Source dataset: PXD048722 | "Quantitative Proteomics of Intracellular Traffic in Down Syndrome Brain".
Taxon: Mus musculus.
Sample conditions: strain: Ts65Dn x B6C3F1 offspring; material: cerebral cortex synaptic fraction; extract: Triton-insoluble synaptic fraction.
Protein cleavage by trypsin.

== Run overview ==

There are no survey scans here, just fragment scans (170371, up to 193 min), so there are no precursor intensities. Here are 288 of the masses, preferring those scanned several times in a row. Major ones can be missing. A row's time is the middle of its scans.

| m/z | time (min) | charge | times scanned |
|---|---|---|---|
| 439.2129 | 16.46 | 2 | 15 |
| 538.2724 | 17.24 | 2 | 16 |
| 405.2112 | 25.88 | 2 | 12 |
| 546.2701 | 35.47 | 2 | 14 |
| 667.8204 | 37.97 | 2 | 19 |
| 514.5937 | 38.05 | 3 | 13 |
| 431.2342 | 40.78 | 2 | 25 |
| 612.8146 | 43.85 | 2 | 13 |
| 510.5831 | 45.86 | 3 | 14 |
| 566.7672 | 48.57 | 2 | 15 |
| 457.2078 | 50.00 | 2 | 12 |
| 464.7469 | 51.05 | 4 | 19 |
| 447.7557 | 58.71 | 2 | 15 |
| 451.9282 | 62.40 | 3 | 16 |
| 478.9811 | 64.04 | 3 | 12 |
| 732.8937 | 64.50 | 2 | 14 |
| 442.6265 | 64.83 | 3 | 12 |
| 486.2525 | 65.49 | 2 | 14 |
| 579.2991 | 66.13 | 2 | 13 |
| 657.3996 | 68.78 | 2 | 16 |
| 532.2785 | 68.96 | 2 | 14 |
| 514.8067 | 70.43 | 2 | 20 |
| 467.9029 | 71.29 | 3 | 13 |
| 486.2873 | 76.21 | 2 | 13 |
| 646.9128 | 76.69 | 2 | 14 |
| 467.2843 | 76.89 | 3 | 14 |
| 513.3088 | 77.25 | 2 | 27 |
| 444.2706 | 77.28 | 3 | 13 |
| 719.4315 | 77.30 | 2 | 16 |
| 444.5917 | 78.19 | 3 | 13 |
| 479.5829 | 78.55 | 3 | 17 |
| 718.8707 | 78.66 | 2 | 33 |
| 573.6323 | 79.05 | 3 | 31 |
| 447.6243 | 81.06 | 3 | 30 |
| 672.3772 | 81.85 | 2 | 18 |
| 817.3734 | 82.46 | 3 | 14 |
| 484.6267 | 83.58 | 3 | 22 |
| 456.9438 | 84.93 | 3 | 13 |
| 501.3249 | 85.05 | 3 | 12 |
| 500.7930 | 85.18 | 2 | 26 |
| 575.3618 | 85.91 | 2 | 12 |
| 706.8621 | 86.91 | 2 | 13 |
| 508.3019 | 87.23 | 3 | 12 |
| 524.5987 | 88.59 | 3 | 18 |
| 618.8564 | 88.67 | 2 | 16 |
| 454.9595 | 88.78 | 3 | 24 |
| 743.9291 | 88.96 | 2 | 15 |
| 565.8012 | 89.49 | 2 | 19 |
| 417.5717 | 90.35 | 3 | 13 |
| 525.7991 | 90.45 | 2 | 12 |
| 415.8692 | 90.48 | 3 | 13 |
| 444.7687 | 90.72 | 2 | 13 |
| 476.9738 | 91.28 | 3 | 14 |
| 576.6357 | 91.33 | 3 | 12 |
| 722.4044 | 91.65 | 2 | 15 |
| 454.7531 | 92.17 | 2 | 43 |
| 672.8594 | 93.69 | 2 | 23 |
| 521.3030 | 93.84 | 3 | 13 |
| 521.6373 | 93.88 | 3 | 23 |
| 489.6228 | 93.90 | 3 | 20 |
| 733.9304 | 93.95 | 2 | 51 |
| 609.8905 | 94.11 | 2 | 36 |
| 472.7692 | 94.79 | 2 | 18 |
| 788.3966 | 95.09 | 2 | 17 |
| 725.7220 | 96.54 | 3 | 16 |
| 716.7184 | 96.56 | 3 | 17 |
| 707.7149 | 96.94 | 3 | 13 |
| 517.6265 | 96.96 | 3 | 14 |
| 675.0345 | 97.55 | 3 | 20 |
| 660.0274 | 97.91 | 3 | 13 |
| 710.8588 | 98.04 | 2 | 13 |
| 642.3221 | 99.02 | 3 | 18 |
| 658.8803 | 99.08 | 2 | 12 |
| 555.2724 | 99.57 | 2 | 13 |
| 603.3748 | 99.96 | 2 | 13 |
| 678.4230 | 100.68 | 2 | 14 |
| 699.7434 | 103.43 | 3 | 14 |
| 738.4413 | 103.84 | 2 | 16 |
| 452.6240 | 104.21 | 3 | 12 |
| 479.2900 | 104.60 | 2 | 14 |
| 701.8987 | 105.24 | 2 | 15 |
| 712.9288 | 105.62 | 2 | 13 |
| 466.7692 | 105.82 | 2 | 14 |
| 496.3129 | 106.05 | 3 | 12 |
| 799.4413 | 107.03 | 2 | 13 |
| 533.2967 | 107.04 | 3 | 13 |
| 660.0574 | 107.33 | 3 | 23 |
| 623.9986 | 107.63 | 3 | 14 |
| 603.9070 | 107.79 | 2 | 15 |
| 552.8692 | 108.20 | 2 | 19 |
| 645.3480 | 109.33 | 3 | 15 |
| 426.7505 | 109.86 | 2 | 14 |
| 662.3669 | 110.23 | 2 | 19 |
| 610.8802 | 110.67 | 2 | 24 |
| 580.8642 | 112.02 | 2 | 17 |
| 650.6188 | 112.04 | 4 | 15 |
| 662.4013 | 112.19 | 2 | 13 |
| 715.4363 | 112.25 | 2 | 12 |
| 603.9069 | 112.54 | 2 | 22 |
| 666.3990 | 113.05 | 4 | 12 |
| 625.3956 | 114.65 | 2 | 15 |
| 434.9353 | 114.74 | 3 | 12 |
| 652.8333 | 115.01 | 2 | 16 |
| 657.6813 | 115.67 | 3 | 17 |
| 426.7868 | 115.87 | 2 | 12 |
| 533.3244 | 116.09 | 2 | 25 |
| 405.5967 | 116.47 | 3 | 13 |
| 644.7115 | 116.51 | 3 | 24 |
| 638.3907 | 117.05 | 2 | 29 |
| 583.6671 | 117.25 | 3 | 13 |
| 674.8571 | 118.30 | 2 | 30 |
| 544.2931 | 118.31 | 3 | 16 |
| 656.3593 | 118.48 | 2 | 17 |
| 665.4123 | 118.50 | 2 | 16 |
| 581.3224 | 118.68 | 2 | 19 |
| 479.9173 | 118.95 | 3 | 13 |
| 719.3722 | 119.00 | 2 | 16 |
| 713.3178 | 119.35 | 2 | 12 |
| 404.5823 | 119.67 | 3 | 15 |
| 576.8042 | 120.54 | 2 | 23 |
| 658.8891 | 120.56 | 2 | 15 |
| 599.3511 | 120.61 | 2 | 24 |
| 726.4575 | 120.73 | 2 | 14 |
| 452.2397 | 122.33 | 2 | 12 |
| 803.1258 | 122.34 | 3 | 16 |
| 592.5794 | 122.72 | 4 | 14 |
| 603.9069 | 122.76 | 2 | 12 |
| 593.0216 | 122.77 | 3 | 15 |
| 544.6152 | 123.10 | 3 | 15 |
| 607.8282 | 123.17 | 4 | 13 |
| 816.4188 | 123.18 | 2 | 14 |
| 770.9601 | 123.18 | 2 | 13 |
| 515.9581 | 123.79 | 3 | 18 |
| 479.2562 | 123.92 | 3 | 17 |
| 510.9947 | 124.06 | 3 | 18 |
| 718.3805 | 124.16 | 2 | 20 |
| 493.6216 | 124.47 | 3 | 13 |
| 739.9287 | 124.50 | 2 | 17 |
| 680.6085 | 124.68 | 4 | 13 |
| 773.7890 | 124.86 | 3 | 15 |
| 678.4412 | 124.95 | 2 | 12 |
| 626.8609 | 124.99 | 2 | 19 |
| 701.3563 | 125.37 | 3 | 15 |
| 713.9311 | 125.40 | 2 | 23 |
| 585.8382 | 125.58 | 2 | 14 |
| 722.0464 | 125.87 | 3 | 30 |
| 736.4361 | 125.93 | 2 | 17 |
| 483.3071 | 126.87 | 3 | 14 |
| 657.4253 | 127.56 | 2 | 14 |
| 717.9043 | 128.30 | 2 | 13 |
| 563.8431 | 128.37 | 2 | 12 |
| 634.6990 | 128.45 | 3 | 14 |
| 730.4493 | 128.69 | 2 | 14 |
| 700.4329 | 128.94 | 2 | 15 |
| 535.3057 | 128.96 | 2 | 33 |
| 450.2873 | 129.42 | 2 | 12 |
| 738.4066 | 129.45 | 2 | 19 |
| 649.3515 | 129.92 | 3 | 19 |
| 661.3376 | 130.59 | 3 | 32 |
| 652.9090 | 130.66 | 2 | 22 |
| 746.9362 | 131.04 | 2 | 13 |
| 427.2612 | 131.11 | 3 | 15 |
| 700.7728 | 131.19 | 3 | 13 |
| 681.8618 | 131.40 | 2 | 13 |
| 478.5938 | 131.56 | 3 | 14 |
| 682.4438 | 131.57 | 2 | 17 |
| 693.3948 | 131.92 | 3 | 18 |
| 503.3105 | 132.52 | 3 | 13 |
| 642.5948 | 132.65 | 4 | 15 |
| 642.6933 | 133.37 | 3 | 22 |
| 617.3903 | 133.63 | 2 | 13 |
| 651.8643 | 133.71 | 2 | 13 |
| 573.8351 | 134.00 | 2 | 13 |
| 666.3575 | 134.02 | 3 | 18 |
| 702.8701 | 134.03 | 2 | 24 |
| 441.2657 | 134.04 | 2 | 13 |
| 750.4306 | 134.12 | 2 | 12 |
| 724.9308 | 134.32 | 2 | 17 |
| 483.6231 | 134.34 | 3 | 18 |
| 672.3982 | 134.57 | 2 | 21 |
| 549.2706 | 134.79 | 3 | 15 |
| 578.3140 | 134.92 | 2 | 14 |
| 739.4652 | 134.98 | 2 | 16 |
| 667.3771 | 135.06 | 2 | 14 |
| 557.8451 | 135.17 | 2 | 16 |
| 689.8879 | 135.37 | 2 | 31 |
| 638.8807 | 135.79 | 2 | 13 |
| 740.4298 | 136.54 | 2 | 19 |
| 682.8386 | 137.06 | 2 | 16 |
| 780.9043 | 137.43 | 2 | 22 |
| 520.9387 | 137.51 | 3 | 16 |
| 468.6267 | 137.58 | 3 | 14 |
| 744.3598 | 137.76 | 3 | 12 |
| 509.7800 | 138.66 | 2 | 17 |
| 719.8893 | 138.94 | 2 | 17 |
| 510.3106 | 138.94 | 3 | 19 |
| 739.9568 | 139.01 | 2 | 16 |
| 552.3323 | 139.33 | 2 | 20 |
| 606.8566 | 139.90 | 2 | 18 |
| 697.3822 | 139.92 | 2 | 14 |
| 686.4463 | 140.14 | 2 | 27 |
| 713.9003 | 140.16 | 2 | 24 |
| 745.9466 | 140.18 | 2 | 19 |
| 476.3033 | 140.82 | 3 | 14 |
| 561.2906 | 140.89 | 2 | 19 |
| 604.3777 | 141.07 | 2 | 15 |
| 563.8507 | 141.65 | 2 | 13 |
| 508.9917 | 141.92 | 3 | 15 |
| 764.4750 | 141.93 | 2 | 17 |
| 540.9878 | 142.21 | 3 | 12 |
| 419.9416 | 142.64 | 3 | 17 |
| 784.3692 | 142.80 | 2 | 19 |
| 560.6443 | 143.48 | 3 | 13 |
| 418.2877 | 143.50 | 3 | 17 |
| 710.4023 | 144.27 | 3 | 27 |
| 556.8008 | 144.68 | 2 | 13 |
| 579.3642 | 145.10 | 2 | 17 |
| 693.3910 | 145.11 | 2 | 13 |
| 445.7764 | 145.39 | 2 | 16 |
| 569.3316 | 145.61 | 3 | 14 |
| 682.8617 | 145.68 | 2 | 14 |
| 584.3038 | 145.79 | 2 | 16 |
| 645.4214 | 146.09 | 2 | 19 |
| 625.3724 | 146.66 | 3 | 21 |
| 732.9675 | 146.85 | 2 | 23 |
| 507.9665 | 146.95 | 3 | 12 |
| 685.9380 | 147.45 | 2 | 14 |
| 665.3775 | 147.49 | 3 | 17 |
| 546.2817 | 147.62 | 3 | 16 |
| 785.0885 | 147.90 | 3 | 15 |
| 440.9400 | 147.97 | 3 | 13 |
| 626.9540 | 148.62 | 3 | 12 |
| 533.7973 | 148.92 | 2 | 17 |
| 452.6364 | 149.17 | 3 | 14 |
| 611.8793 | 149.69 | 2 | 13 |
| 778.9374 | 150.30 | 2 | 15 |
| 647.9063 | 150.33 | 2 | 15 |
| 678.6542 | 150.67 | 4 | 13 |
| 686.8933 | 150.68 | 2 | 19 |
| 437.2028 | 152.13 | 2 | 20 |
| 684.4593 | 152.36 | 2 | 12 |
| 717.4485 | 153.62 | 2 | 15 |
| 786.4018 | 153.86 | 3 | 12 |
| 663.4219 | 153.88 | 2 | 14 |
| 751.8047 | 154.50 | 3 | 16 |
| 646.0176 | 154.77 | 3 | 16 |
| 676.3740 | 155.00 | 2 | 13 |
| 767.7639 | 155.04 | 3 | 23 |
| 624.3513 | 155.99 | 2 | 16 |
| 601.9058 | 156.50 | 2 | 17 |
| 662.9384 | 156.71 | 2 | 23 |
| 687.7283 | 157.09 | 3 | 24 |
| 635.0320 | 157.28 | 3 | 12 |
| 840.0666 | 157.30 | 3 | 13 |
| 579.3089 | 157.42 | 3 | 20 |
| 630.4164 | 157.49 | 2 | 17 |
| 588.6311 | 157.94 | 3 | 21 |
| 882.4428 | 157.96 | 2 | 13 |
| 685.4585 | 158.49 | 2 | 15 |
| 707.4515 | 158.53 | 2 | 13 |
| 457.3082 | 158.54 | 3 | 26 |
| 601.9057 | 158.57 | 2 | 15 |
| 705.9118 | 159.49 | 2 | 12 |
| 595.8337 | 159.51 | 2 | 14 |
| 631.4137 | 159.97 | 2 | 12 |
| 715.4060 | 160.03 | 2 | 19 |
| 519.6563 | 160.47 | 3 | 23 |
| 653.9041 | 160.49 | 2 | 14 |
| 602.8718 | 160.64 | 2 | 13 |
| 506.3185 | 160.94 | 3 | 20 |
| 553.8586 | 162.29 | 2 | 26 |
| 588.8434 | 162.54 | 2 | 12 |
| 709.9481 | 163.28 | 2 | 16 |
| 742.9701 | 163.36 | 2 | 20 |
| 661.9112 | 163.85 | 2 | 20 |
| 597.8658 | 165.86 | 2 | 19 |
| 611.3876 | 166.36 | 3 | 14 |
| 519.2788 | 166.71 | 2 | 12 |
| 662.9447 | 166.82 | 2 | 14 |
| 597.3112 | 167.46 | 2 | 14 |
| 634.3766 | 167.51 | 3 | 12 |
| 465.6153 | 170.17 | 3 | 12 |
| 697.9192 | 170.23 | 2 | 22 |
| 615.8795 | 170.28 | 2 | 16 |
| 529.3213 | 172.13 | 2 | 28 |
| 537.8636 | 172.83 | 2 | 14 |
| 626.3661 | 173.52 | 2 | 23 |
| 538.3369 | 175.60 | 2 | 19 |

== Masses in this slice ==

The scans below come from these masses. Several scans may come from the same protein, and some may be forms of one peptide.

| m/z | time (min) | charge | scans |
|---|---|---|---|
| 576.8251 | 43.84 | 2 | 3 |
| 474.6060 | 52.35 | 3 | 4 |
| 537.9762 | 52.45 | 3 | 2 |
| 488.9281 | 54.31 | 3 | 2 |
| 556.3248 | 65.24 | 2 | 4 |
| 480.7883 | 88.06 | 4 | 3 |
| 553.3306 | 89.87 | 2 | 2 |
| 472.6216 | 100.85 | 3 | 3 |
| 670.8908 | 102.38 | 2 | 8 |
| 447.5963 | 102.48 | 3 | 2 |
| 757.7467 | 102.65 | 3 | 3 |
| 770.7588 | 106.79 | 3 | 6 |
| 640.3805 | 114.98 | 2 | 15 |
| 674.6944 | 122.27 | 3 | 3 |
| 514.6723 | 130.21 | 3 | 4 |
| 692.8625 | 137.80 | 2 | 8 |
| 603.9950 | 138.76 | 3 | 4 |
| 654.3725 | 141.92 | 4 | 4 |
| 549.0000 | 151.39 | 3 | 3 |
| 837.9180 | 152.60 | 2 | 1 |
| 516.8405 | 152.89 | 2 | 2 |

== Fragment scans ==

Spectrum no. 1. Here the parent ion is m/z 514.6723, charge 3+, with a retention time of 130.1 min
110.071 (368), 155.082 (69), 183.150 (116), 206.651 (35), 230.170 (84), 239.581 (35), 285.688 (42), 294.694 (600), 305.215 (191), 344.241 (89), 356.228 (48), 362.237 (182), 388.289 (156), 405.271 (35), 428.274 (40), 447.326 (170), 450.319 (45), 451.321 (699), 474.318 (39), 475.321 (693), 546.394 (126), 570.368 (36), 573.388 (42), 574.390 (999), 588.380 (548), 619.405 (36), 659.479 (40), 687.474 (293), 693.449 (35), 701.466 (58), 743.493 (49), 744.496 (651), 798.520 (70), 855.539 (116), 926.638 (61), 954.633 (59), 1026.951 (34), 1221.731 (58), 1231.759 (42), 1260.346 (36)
Labelled peaks: 451.321: y1 +K[TMTpro]; 588.380: y2 +H; 294.694: y2++; 701.466: y3 +I; 798.520: y4 +P; 855.539: y5 +G; 428.274: y5++; 362.237: b1 +[TMTpro]-G; 475.321: b2 +L; 574.390: b3 +V; 687.474: b4 +L; 744.496: b5 +G; 954.633: b7 +PI; 570.368: y2-H2O; 447.326: a2; 546.394: a3; 659.479: a4; 926.638: a7; 155.082: int(GP); 110.071: immonium H; 305.215: cleaved tag
Best candidate: [TMTpro]-GLVLGPIHK[TMTpro] - confident
Protein: Amino acid transporter heavy chain SLC3A2 (Slc3a2, P10852)

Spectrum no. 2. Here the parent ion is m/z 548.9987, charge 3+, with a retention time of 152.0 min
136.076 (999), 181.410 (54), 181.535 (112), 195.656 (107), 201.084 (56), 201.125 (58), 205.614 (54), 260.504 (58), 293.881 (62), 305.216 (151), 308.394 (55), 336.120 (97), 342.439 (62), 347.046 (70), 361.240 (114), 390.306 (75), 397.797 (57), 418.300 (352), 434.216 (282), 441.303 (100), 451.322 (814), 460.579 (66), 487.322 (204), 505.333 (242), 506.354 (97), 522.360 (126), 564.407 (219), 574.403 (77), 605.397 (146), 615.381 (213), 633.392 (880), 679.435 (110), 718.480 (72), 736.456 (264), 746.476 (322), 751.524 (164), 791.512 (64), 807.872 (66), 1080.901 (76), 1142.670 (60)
Labelled peaks: 451.322: y1 +K[TMTpro]; 564.407: y2 +L; 679.435: y3 +D; 736.456: y4 +G; 418.300: b1 +[TMTpro]-I; 505.333: b2 +S; 633.392: b3 +Q; 746.476: b4 +L; 487.322: b2-H2O; 615.381: b3-H2O; 390.306: a1; 605.397: a3; 718.480: a4; 336.120: int(YGD); 136.076: immonium Y; 305.216: cleaved tag
Best candidate: [TMTpro]-ISQLYGDLK[TMTpro] - confident
Protein: Succinate dehydrogenase [ubiquinone] flavoprotein subunit, mitochondrial (Sdha, Q8K2B3)

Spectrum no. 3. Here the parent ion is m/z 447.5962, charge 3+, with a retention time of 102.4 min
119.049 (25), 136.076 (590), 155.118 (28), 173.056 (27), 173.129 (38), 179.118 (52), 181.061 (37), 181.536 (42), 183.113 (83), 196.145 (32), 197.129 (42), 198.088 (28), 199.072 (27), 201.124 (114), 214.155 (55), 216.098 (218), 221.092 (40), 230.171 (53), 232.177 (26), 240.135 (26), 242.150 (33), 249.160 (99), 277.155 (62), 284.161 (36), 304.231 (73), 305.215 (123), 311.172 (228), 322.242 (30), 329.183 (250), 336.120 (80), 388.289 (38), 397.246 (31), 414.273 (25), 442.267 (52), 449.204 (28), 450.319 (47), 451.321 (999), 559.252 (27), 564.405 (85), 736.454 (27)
Compared with scan 2, this peptide measures about 304.21 Da lighter. Recurring here: that scan's y1, y2 and y4. Shifted by that mass: scan 2's b2 to 201.124, b3 to 329.183, b4 to 442.267.
Labelled peaks: 451.321: y1 +K[TMTpro]; 564.405: y2 +L; 736.454: y4 +GD; 201.124: b2 +IS; 329.183: b3 +Q; 442.267: b4 +L; 183.113: b2-H2O; 311.172: b3-H2O; 173.129: a2; 414.273: a4; 173.056: int(GD); 198.088: int(SQ-H2O); 214.155: int(QL-CO); 216.098: int(SQ); 221.092: int(YG); 242.150: int(QL); 249.160: int(LY-CO); 277.155: int(LY); 336.120: int(YGD); 449.204: int(LYGD); 136.076: immonium Y; 305.215: cleaved tag
Best candidate: ISQLYGDLK[TMTpro] - confident
Protein: Succinate dehydrogenase [ubiquinone] flavoprotein subunit, mitochondrial (Sdha, Q8K2B3)

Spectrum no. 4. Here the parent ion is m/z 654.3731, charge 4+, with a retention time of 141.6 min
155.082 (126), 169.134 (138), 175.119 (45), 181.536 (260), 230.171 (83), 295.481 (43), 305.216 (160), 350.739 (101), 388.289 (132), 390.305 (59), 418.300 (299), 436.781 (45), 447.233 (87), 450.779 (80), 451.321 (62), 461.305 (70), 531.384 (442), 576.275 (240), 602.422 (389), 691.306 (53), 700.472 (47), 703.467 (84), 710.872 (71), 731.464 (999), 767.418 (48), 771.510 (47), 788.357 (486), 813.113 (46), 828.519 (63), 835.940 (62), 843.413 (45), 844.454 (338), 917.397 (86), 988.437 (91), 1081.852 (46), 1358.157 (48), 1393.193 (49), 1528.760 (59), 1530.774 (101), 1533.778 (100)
Labelled peaks: 175.119: y1 +R; 447.233: y4 +SNA; 576.275: y5 +E; 691.306: y6 +D; 788.357: y7 +P; 917.397: y8 +E; 988.437: y9 +A; 710.872: y10++ +K[TMTpro]; 767.418: y11++ +I; 844.454: y13++ +PG; 418.300: b1 +[TMTpro]-L; 531.384: b2 +L; 602.422: b3 +A; 731.464: b4 +E; 828.519: b5 +P; 835.940: y13-NH3++; 390.305: a1; 703.467: a4; 155.082: int(PG); 700.472: int(PGIK[TMTpro]); 771.510: int(PGIK[TMTpro]A); 305.216: cleaved tag
Best candidate: [TMTpro]-LLAEPVPGIK[TMTpro]AEPDESNAR - confident
Protein: Ubiquitin-conjugating enzyme E2 N (Ube2n, P61089)

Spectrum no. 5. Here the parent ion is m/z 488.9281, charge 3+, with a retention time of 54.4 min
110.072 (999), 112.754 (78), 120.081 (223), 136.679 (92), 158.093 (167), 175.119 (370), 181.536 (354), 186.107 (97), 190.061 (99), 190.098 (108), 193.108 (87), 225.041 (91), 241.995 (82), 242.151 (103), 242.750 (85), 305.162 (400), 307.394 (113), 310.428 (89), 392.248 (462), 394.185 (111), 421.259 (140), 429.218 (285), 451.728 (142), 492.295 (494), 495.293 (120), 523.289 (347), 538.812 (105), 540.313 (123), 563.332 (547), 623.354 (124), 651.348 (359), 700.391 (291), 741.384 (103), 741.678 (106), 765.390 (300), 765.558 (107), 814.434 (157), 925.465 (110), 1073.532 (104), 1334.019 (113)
Labelled peaks: 175.119: y1 +R; 421.259: y3 +VF; 492.295: y4 +A; 563.332: y5 +A; 700.391: y6 +H; 814.434: y7 +N; 1073.532: y9 +MQ; 392.248: b1 +[TMTpro]-S; 523.289: b2 +M; 651.348: b3 +Q; 765.390: b4 +N; 451.728: b5++ +H; 158.093: y1-NH3; 305.162: y2-NH3; 925.465: y8-NH3; 495.293: a2; 623.354: a3; 242.151: int(AAV); 394.185: int(NHAA); 110.072: immonium H; 120.081: immonium F
Best candidate: [TMTpro]-SMQNHAAVFR - confident
Protein: Succinate dehydrogenase [ubiquinone] flavoprotein subunit, mitochondrial (Sdha, Q8K2B3)

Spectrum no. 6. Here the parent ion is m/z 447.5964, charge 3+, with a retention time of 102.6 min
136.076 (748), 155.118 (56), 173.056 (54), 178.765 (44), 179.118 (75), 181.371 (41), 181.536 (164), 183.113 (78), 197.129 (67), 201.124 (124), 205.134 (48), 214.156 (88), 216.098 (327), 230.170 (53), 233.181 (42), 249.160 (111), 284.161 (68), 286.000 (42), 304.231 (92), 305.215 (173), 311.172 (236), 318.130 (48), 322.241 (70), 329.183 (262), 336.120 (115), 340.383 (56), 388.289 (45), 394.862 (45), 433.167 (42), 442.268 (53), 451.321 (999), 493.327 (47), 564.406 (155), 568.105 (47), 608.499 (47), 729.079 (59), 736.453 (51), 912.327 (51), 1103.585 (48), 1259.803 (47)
Same precursor as scan 3 and at about the same time. The peaks in common include scan 3's b2, b3, b4, y1, y2 and y4.
Labelled peaks: 451.321: y1 +K[TMTpro]; 564.406: y2 +L; 736.453: y4 +GD; 201.124: b2 +IS; 329.183: b3 +Q; 442.268: b4 +L; 183.113: b2-H2O; 311.172: b3-H2O; 173.056: int(GD); 216.098: int(SQ); 336.120: int(YGD); 136.076: immonium Y; 305.215: cleaved tag
Best candidate: ISQLYGDLK[TMTpro] - confident
Protein: Succinate dehydrogenase [ubiquinone] flavoprotein subunit, mitochondrial (Sdha, Q8K2B3)

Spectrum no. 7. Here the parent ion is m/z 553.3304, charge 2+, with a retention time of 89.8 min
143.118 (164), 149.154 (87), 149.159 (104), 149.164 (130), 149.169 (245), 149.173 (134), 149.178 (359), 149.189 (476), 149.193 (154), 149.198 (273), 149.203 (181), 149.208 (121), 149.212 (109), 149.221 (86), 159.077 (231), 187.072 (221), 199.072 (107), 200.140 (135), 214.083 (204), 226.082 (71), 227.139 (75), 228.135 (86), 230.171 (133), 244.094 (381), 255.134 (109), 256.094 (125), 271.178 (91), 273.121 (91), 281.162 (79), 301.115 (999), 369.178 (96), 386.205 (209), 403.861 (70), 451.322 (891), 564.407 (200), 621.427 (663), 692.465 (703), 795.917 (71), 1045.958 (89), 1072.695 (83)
Labelled peaks: 451.322: y1 +K[TMTpro]; 564.407: y2 +L; 621.427: y3 +G; 692.465: y4 +A; 187.072: b2 +DA; 244.094: b3 +G; 301.115: b4 +G; 226.082: b3-H2O; 159.077: a2; 273.121: a4; 228.135: int(GGI)
Best candidate: DAGGIAGLK[TMTpro] - confident
Protein: Amino acid transporter heavy chain SLC3A2 (Slc3a2, P10852)

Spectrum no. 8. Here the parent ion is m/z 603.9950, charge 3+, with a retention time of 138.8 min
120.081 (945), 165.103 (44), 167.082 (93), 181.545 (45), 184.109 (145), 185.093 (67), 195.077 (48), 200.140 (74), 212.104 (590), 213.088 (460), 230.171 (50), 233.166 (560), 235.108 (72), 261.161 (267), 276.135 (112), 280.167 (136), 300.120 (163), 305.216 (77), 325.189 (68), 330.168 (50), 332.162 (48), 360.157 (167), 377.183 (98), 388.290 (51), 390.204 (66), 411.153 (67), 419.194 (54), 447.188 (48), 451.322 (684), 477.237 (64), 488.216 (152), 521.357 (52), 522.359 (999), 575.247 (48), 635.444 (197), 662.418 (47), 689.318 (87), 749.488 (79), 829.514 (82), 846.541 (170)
Labelled peaks: 451.322: y1 +K[TMTpro]; 522.359: y2 +A; 635.444: y3 +I; 749.488: y4 +N; 846.541: y5 +P; 261.161: b2 +FL; 390.204: b3 +E; 477.237: b4 +S; 689.318: b6 +PD; 829.514: y5-NH3; 233.166: a2; 167.082: int(SP-H2O); 184.109: int(PN-CO); 185.093: int(SP); 212.104: int(PN); 213.088: int(PD); 276.135: int(FQ); 300.120: int(SPD); 325.189: int(PNI); 330.168: int(LES); 360.157: int(PDF); 447.188: int(SPDF); 488.216: int(PDFQ); 120.081: immonium F; 305.216: cleaved tag
Best candidate: FLESPDFQPNIAK[TMTpro] - confident
Protein: Serine/threonine-protein phosphatase 2A 56 kDa regulatory subunit (Ppp2r5d, Q7TNL5)

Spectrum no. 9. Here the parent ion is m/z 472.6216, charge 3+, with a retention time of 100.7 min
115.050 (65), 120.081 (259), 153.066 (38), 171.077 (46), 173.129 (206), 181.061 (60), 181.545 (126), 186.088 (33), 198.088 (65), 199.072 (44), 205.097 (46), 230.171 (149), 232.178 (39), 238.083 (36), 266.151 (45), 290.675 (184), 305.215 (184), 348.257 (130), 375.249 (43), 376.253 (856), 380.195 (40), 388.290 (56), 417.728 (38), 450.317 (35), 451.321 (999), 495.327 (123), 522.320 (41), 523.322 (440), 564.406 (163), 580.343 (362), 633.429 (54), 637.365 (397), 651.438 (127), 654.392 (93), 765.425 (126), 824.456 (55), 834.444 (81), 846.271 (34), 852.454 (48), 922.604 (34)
Labelled peaks: 451.321: y1 +K[TMTpro]; 564.406: y2 +L; 651.438: y3 +S; 376.253: b1 +[TMTpro]-A; 523.322: b2 +F; 580.343: b3 +G; 637.365: b4 +G; 765.425: b5 +Q; 852.454: b6 +S; 633.429: y3-H2O; 834.444: b6-H2O; 348.257: a1; 495.327: a2; 824.456: a6; 115.050: int(GG); 186.088: int(GQ); 205.097: int(FG); 120.081: immonium F; 305.215: cleaved tag
Best candidate: [TMTpro]-AFGGQSLK[TMTpro] - confident
Protein: Succinate dehydrogenase [ubiquinone] flavoprotein subunit, mitochondrial (Sdha, Q8K2B3)

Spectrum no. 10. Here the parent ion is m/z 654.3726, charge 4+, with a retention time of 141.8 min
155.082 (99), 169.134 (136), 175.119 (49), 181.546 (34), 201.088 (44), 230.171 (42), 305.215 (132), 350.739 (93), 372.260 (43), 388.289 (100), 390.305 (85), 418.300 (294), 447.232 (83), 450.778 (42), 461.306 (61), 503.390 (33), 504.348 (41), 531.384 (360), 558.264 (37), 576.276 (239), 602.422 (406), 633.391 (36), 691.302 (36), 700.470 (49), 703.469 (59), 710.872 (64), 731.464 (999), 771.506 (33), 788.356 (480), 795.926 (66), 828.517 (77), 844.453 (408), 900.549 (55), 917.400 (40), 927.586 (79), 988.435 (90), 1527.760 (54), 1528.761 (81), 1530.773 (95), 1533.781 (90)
The same precursor as scan 4 and at about the same time. Recurring here: that scan's y4, y5, y6, y7, y8, y9, y10++ and y13++.
Labelled peaks: 175.119: y1 +R; 447.232: y4 +SNA; 576.276: y5 +E; 691.302: y6 +D; 788.356: y7 +P; 917.400: y8 +E; 988.435: y9 +A; 710.872: y10++ +K[TMTpro]; 795.926: y12++ +GI; 844.453: y13++ +P; 418.300: b1 +[TMTpro]-L; 531.384: b2 +L; 602.422: b3 +A; 731.464: b4 +E; 828.517: b5 +P; 927.586: b6 +V; 558.264: y5-H2O; 390.305: a1; 503.390: a2; 703.469: a4; 155.082: int(PG); 201.088: int(AE); 504.348: int(K[TMTpro]A); 633.391: int(K[TMTpro]AE); 700.470: int(PGIK[TMTpro]); 771.506: int(PGIK[TMTpro]A); 900.549: int(PGIK[TMTpro]AE); 305.215: cleaved tag
Best candidate: [TMTpro]-LLAEPVPGIK[TMTpro]AEPDESNAR - confident
Protein: Ubiquitin-conjugating enzyme E2 N (Ube2n, P61089)

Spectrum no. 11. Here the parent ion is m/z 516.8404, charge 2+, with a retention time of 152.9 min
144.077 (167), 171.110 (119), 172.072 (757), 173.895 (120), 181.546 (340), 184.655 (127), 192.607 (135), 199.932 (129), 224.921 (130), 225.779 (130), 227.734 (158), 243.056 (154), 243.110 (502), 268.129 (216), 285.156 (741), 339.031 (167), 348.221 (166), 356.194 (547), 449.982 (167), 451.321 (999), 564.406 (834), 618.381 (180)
Labelled peaks: 451.321: y1 +K[TMTpro]; 564.406: y2 +L; 172.072: b2 +GN; 285.156: b3 +L; 356.194: b4 +A; 268.129: b3-NH3; 144.077: a2
Best candidate: GNLALLK[TMTpro] - confident
Protein: Ankyrin repeat domain 29 (Ankrd29, D3YVV3)

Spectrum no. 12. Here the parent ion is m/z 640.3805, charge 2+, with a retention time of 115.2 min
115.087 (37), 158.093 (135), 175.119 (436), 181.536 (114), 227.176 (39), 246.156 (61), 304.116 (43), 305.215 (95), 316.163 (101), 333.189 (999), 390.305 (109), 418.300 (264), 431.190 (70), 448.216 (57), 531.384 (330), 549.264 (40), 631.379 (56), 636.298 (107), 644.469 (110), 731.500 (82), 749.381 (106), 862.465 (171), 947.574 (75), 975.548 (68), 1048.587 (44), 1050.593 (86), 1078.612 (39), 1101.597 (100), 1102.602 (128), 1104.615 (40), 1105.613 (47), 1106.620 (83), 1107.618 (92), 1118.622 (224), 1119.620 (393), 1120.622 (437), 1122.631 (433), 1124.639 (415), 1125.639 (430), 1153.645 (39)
Labelled peaks: 175.119: y1 +R; 246.156: y2 +A; 333.189: y3 +S; 448.216: y4 +D; 549.264: y5 +T; 636.298: y6 +S; 749.381: y7 +L; 862.465: y8 +L; 418.300: b1 +[TMTpro]-L; 531.384: b2 +L; 644.469: b3 +L; 731.500: b4 +S; 947.574: b6 +TD; 158.093: y1-NH3; 316.163: y3-NH3; 431.190: y4-NH3; 390.305: a1; 631.379: p-H2O++; 227.176: int(LL); 304.116: int(STD); 305.215: cleaved tag
Best candidate: [TMTpro]-LLLSTDSAR - confident
Protein: Amino acid transporter heavy chain SLC3A2 (Slc3a2, P10852)

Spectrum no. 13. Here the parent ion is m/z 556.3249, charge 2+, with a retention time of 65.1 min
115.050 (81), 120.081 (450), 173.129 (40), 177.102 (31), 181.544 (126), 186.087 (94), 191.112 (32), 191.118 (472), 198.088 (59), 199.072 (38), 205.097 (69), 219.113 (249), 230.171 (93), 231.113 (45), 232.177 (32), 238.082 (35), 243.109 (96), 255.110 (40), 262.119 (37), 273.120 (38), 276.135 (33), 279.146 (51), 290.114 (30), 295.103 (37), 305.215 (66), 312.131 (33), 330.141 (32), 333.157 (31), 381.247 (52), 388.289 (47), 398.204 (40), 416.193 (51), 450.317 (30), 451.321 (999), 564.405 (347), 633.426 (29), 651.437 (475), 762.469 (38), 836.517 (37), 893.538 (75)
Relative to scan 9, the neutral mass is about 304.21 Da lighter. Recurring here: scan 9's y1, y2 and y3. Shifted by that mass: scan 9's b2 to 219.113, b3 to 276.135, b4 to 333.157.
Labelled peaks: 451.321: y1 +K[TMTpro]; 564.405: y2 +L; 651.437: y3 +S; 836.517: y5 +GQ; 893.538: y6 +G; 219.113: b2 +AF; 276.135: b3 +G; 333.157: b4 +G; 633.426: y3-H2O; 762.469: y4-NH3; 381.247: y4-H2O++; 191.118: a2; 115.050: int(GG); 177.102: int(FG-CO); 186.087: int(GQ); 205.097: int(FG); 243.109: int(GGQ); 255.110: int(GQS-H2O); 262.119: int(FGG); 273.120: int(GQS); 330.141: int(GGQS); 120.081: immonium F; 305.215: cleaved tag
Best candidate: AFGGQSLK[TMTpro] - confident
Protein: Succinate dehydrogenase [ubiquinone] flavoprotein subunit, mitochondrial (Sdha, Q8K2B3)

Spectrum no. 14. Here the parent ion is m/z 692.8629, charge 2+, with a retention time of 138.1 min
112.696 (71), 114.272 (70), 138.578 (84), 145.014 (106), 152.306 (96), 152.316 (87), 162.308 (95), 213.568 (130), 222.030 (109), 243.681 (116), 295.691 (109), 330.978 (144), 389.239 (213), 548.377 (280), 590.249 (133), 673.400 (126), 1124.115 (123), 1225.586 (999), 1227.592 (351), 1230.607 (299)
Labelled peaks: nothing assigned
Best candidate: no reliable match

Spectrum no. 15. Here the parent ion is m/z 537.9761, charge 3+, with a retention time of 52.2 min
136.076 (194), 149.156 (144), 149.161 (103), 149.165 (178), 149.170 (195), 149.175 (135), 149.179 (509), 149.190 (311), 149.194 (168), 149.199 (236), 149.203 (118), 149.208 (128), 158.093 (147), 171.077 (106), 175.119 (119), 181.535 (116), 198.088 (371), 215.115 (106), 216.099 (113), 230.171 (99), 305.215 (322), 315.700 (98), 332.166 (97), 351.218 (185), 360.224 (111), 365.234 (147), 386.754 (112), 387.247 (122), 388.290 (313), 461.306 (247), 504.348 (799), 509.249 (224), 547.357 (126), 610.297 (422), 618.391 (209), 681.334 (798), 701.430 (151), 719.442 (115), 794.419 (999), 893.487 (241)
Labelled peaks: 175.119: y1 +R; 509.249: y5; 610.297: y6 +T; 681.334: y7 +A; 794.419: y8 +I; 893.487: y9 +V; 504.348: b2 +AK[TMTpro]; 618.391: b3 +N; 719.442: b4 +T; 360.224: b4++; 158.093: y1-NH3; 215.115: y2-NH3; 332.166: y7-H2O++; 701.430: b4-H2O; 351.218: b4-H2O++; 198.088: int(NT-H2O); 216.099: int(NT); 547.357: int(K[TMTpro]N); 136.076: immonium Y; 305.215: cleaved tag
Best candidate: AK[TMTpro]NTVIATGGYGR - confident
Protein: Succinate dehydrogenase [ubiquinone] flavoprotein subunit, mitochondrial (Sdha, Q8K2B3)

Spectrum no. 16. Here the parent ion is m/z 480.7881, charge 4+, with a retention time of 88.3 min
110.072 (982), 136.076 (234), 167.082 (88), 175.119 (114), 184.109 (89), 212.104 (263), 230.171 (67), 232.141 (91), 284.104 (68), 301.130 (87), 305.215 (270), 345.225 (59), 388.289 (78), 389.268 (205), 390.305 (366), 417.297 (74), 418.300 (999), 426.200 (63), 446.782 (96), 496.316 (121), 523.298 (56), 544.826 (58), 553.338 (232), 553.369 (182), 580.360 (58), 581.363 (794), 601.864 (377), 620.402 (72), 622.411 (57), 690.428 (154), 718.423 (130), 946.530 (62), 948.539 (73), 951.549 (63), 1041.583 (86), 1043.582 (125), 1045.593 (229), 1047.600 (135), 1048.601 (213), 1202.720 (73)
Labelled peaks: 175.119: y1 +R; 232.141: y2 +G; 345.225: y3 +L; 389.268: y4++ +K[TMTpro]; 446.782: y5++ +D; 496.316: y6++ +V; 553.338: y7++ +N; 1202.720: y8 +P; 601.864: y8++; 418.300: b1 +[TMTpro]-I; 581.363: b2 +Y; 718.423: b3 +H; 544.826: y7-NH3++; 390.305: a1; 553.369: a2; 690.428: a3; 184.109: int(PN-CO); 212.104: int(PN); 301.130: int(YH); 426.200: int(PNVD); 110.072: immonium H; 136.076: immonium Y; 305.215: cleaved tag
Best candidate: [TMTpro]-IYHPNVDK[TMTpro]LGR - confident
Protein: Ubiquitin-conjugating enzyme E2 N (Ube2n, P61089)

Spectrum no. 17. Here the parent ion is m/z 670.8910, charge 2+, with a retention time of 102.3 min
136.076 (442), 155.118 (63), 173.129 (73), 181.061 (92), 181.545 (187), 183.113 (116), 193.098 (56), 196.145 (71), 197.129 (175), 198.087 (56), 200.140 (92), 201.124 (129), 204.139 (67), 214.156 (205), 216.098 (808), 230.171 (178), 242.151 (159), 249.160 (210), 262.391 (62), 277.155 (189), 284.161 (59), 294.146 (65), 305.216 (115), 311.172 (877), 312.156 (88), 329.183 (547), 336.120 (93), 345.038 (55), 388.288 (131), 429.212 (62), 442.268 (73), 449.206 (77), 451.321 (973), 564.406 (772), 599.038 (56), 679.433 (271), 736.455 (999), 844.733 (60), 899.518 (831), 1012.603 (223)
Same neutral mass as scan 6, in a different charge state and at about the same time. Recurring here: scan 6's b2, b3, b4, y1, y2 and y4.
Labelled peaks: 451.321: y1 +K[TMTpro]; 564.406: y2 +L; 679.433: y3 +D; 736.455: y4 +G; 899.518: y5 +Y; 1012.603: y6 +L; 201.124: b2 +IS; 329.183: b3 +Q; 442.268: b4 +L; 183.113: b2-H2O; 311.172: b3-H2O; 312.156: b3-NH3; 173.129: a2; 198.087: int(SQ-H2O); 214.156: int(QL-CO); 216.098: int(SQ); 242.151: int(QL); 249.160: int(LY-CO); 277.155: int(LY); 336.120: int(YGD); 449.206: int(LYGD); 136.076: immonium Y; 305.216: cleaved tag
Best candidate: ISQLYGDLK[TMTpro] - confident
Protein: Succinate dehydrogenase [ubiquinone] flavoprotein subunit, mitochondrial (Sdha, Q8K2B3)

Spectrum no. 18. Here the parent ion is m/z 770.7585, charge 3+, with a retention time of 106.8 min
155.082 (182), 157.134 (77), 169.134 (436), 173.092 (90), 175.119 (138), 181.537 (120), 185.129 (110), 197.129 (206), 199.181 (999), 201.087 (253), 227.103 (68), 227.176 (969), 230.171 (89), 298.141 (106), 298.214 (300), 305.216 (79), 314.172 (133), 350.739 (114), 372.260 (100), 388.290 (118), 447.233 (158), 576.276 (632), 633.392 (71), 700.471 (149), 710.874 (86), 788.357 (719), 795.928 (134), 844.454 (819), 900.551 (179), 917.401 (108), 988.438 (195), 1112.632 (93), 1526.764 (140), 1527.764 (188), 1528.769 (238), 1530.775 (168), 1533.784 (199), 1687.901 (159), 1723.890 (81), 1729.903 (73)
Against scan 10, this peptide measures about 304.21 Da lighter. The peaks in common include that scan's y4, y5, y7, y8, y9, y10++, y12++ and y13++. Moved by the same mass: that scan's b2 to 227.176, b3 to 298.214.
Labelled peaks: 175.119: y1 +R; 447.233: y4 +SNA; 576.276: y5 +E; 788.357: y7 +PD; 917.401: y8 +E; 988.438: y9 +A; 710.874: y10++ +K[TMTpro]; 795.928: y12++ +GI; 1687.901: y13 +P; 844.454: y13++; 227.176: b2 +LL; 298.214: b3 +A; 199.181: a2; 155.082: int(PG); 157.134: int(LA-CO); 169.134: int(PV-CO); 173.092: int(AE-CO); 185.129: int(LA); 197.129: int(PV); 201.087: int(AE); 227.103: int(EP); 298.141: int(AEP); 314.172: int(LAE); 633.392: int(K[TMTpro]AE); 700.471: int(PGIK[TMTpro]); 900.551: int(PGIK[TMTpro]AE); 305.216: cleaved tag
Best candidate: LLAEPVPGIK[TMTpro]AEPDESNAR - confident
Protein: Ubiquitin-conjugating enzyme E2 N (Ube2n, P61089)

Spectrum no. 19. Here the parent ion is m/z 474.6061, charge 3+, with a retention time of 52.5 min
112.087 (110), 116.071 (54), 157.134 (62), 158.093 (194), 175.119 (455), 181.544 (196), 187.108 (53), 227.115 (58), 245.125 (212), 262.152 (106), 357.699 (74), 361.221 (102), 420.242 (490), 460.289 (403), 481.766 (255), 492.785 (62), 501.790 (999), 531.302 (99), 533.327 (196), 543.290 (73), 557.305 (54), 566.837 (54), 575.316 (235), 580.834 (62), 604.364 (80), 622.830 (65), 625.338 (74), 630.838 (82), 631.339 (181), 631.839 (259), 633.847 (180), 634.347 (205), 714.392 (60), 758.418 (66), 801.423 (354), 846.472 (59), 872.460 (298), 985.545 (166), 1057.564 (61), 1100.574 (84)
Labelled peaks: 175.119: y1 +R; 262.152: y2 +S; 361.221: y3 +V; 460.289: y4 +V; 575.316: y5 +D; 501.790: y9++; 420.242: b1 +[TMTpro]-D; 533.327: b2 +L; 604.364: b3 +A; 481.766: b6++ +SRD; 531.302: b7++ +V; 580.834: b8++ +V; 158.093: y1-NH3; 245.125: y2-NH3; 557.305: y5-H2O; 714.392: y6-NH3; 357.699: y6-NH3++; 801.423: y7-NH3; 872.460: y8-NH3; 985.545: y9-NH3; 492.785: y9-H2O++; 187.108: int(VS); 112.087: immonium R-NH3
Best candidate: [TMTpro]-DLASRDVVSR - confident
Protein: Succinate dehydrogenase [ubiquinone] flavoprotein subunit, mitochondrial (Sdha, Q8K2B3)

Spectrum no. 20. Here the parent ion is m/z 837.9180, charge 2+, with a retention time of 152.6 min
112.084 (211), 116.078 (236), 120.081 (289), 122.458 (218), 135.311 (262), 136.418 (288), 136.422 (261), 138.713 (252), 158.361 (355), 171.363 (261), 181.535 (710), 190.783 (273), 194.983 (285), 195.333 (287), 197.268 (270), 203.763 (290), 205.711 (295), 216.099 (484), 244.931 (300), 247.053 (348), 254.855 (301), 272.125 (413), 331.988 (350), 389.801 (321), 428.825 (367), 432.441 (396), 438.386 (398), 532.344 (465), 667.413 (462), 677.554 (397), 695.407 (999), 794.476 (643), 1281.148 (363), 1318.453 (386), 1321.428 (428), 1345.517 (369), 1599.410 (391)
Labelled peaks: 532.344: b2 +[TMTpro]-LN; 695.407: b3 +Y; 794.476: b4 +V; 216.099: y2-H2O; 667.413: a3; 120.081: immonium F
Best candidate: [TMTpro]-LNYVFNEGEANT - probable
Protein: PI-PLC X domain-containing protein 3 (Plcxd3, Q8BLJ3)

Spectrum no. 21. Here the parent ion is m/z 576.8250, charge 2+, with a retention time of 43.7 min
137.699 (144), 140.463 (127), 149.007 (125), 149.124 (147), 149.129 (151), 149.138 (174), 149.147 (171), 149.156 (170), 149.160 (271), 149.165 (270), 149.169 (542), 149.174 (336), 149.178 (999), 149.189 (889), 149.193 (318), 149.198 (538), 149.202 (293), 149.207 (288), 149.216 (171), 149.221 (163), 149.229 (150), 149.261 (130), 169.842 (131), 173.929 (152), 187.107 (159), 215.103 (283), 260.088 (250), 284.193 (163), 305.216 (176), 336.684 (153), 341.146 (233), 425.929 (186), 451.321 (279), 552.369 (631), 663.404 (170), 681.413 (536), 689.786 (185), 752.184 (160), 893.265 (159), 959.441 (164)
Labelled peaks: nothing assigned
Best candidate: no peptide assigned

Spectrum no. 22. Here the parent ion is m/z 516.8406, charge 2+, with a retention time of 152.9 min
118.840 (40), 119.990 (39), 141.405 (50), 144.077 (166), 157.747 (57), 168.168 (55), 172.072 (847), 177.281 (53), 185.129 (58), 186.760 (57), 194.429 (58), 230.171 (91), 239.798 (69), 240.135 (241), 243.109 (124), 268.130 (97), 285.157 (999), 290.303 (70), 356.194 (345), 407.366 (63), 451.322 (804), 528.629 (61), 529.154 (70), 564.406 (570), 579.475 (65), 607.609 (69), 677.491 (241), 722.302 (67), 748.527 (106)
The same precursor as scan 11 and at about the same time. Recurring here: that scan's b2, b3, b4, y1 and y2.
Labelled peaks: 451.322: y1 +K[TMTpro]; 564.406: y2 +L; 677.491: y3 +L; 748.527: y4 +A; 172.072: b2 +GN; 285.157: b3 +L; 356.194: b4 +A; 268.130: b3-NH3; 144.077: a2; 185.129: int(LA)
Best candidate: GNLALLK[TMTpro] - confident
Protein: Ankyrin repeat domain 29 (Ankrd29, D3YVV3)

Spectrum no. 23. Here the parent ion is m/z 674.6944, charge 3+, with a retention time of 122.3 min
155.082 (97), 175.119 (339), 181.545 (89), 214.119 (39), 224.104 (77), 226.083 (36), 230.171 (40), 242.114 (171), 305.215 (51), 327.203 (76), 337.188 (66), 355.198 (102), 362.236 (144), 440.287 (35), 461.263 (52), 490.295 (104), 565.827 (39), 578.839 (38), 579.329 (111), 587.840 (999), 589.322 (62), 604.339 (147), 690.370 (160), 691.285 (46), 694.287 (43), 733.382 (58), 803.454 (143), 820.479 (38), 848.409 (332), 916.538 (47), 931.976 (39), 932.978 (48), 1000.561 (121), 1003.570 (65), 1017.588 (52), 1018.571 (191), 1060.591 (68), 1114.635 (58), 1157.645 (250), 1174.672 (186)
Labelled peaks: 175.119: y1 +R; 820.479: y6; 1174.672: y10; 587.840: y10++; 362.236: b1 +[TMTpro]-G; 490.295: b2 +Q; 604.339: b3 +N; 733.382: b4 +E; 848.409: b5 +D; 461.263: y3-NH3; 589.322: y4-NH3; 690.370: y5-NH3; 803.454: y6-NH3; 916.538: y7-NH3; 1003.570: y8-NH3; 1060.591: y9-NH3; 1157.645: y10-NH3; 578.839: y10-H2O++; 579.329: y10-NH3++; 155.082: int(PG); 224.104: int(PGS-H2O); 242.114: int(PGS); 355.198: int(PGSL); 305.215: cleaved tag
Best candidate: [TMTpro]-GQNEDPGSLLTQFRR - confident
Protein: Amino acid transporter heavy chain SLC3A2 (Slc3a2, P10852)

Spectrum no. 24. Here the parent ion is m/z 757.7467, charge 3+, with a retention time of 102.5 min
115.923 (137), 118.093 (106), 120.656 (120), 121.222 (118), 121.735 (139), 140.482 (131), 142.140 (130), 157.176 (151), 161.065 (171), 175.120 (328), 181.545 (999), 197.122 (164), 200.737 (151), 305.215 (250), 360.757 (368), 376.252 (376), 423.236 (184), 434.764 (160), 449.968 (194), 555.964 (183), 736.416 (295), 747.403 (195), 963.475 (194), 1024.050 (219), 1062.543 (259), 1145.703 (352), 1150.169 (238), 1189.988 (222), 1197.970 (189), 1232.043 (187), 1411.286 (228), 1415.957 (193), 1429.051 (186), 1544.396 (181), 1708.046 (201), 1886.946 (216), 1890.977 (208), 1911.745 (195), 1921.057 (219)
Labelled peaks: 175.120: y1 +R; 360.757: y3++ +K[TMTpro]L; 376.252: b1 +[TMTpro]-A; 747.403: b5; 963.475: b7 +ES; 1062.543: b8 +V; 1145.703: y7-CH4SO; 736.416: p-CH4SO+++; 305.215: cleaved tag
Best candidate: [TMTpro]-ANAGEESVM[Oxidation]NLDK[TMTpro]LR - probable
Protein: Succinate dehydrogenase [ubiquinone] flavoprotein subunit, mitochondrial (Sdha, Q8K2B3)

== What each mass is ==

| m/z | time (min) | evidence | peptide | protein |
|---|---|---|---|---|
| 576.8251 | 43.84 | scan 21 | unknown | - |
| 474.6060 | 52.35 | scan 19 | [TMTpro]-DLASRDVVSR | Sdha |
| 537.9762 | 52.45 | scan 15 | AK[TMTpro]NTVIATGGYGR | Sdha |
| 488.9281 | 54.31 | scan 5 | [TMTpro]-SMQNHAAVFR | Sdha |
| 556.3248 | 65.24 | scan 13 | AFGGQSLK[TMTpro] | Sdha |
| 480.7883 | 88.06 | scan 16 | [TMTpro]-IYHPNVDK[TMTpro]LGR | Ube2n |
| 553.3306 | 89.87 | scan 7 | DAGGIAGLK[TMTpro] | Slc3a2 |
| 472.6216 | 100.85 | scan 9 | [TMTpro]-AFGGQSLK[TMTpro] | Sdha |
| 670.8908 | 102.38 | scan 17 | ISQLYGDLK[TMTpro] | Sdha |
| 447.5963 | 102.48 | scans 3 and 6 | ISQLYGDLK[TMTpro] | Sdha |
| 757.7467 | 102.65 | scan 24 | [TMTpro]-ANAGEESVM[Oxidation]NLDK[TMTpro]LR | Sdha |
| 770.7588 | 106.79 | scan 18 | LLAEPVPGIK[TMTpro]AEPDESNAR | Ube2n |
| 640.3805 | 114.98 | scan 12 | [TMTpro]-LLLSTDSAR | Slc3a2 |
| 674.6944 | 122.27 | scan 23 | [TMTpro]-GQNEDPGSLLTQFRR | Slc3a2 |
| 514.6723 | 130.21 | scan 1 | [TMTpro]-GLVLGPIHK[TMTpro] | Slc3a2 |
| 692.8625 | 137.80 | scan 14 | unknown | - |
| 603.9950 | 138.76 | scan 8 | FLESPDFQPNIAK[TMTpro] | Ppp2r5d |
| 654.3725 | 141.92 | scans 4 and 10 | [TMTpro]-LLAEPVPGIK[TMTpro]AEPDESNAR | Ube2n |
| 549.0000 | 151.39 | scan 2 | [TMTpro]-ISQLYGDLK[TMTpro] | Sdha |
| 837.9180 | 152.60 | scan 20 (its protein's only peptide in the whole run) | [TMTpro]-LNYVFNEGEANT | Plcxd3 (rests on one peptide) |
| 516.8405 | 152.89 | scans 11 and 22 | GNLALLK[TMTpro] | Ankrd29 |

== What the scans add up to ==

- Scans 1, 7, 12 and 23: 4 peptides of Amino acid transporter heavy chain SLC3A2 (Slc3a2, P10852). These scans cover residues 130-138, 151-159, 404-418 and 488-496 of its 526 residues.
- Scans 2, 3, 5, 6, 9, 13, 15, 17, 19 and 24: 6 peptides of Succinate dehydrogenase [ubiquinone] flavoprotein subunit, mitochondrial (Sdha, Q8K2B3). These scans cover residues 172-179, 249-261, 336-345, 486-500, 518-527 and 539-547 of its 664 residues.
- Scans 4, 10, 16 and 18: 2 peptides of Ubiquitin-conjugating enzyme E2 N (Ube2n, P61089). These scans cover residues 15-33 and 75-85 of its 152 residues.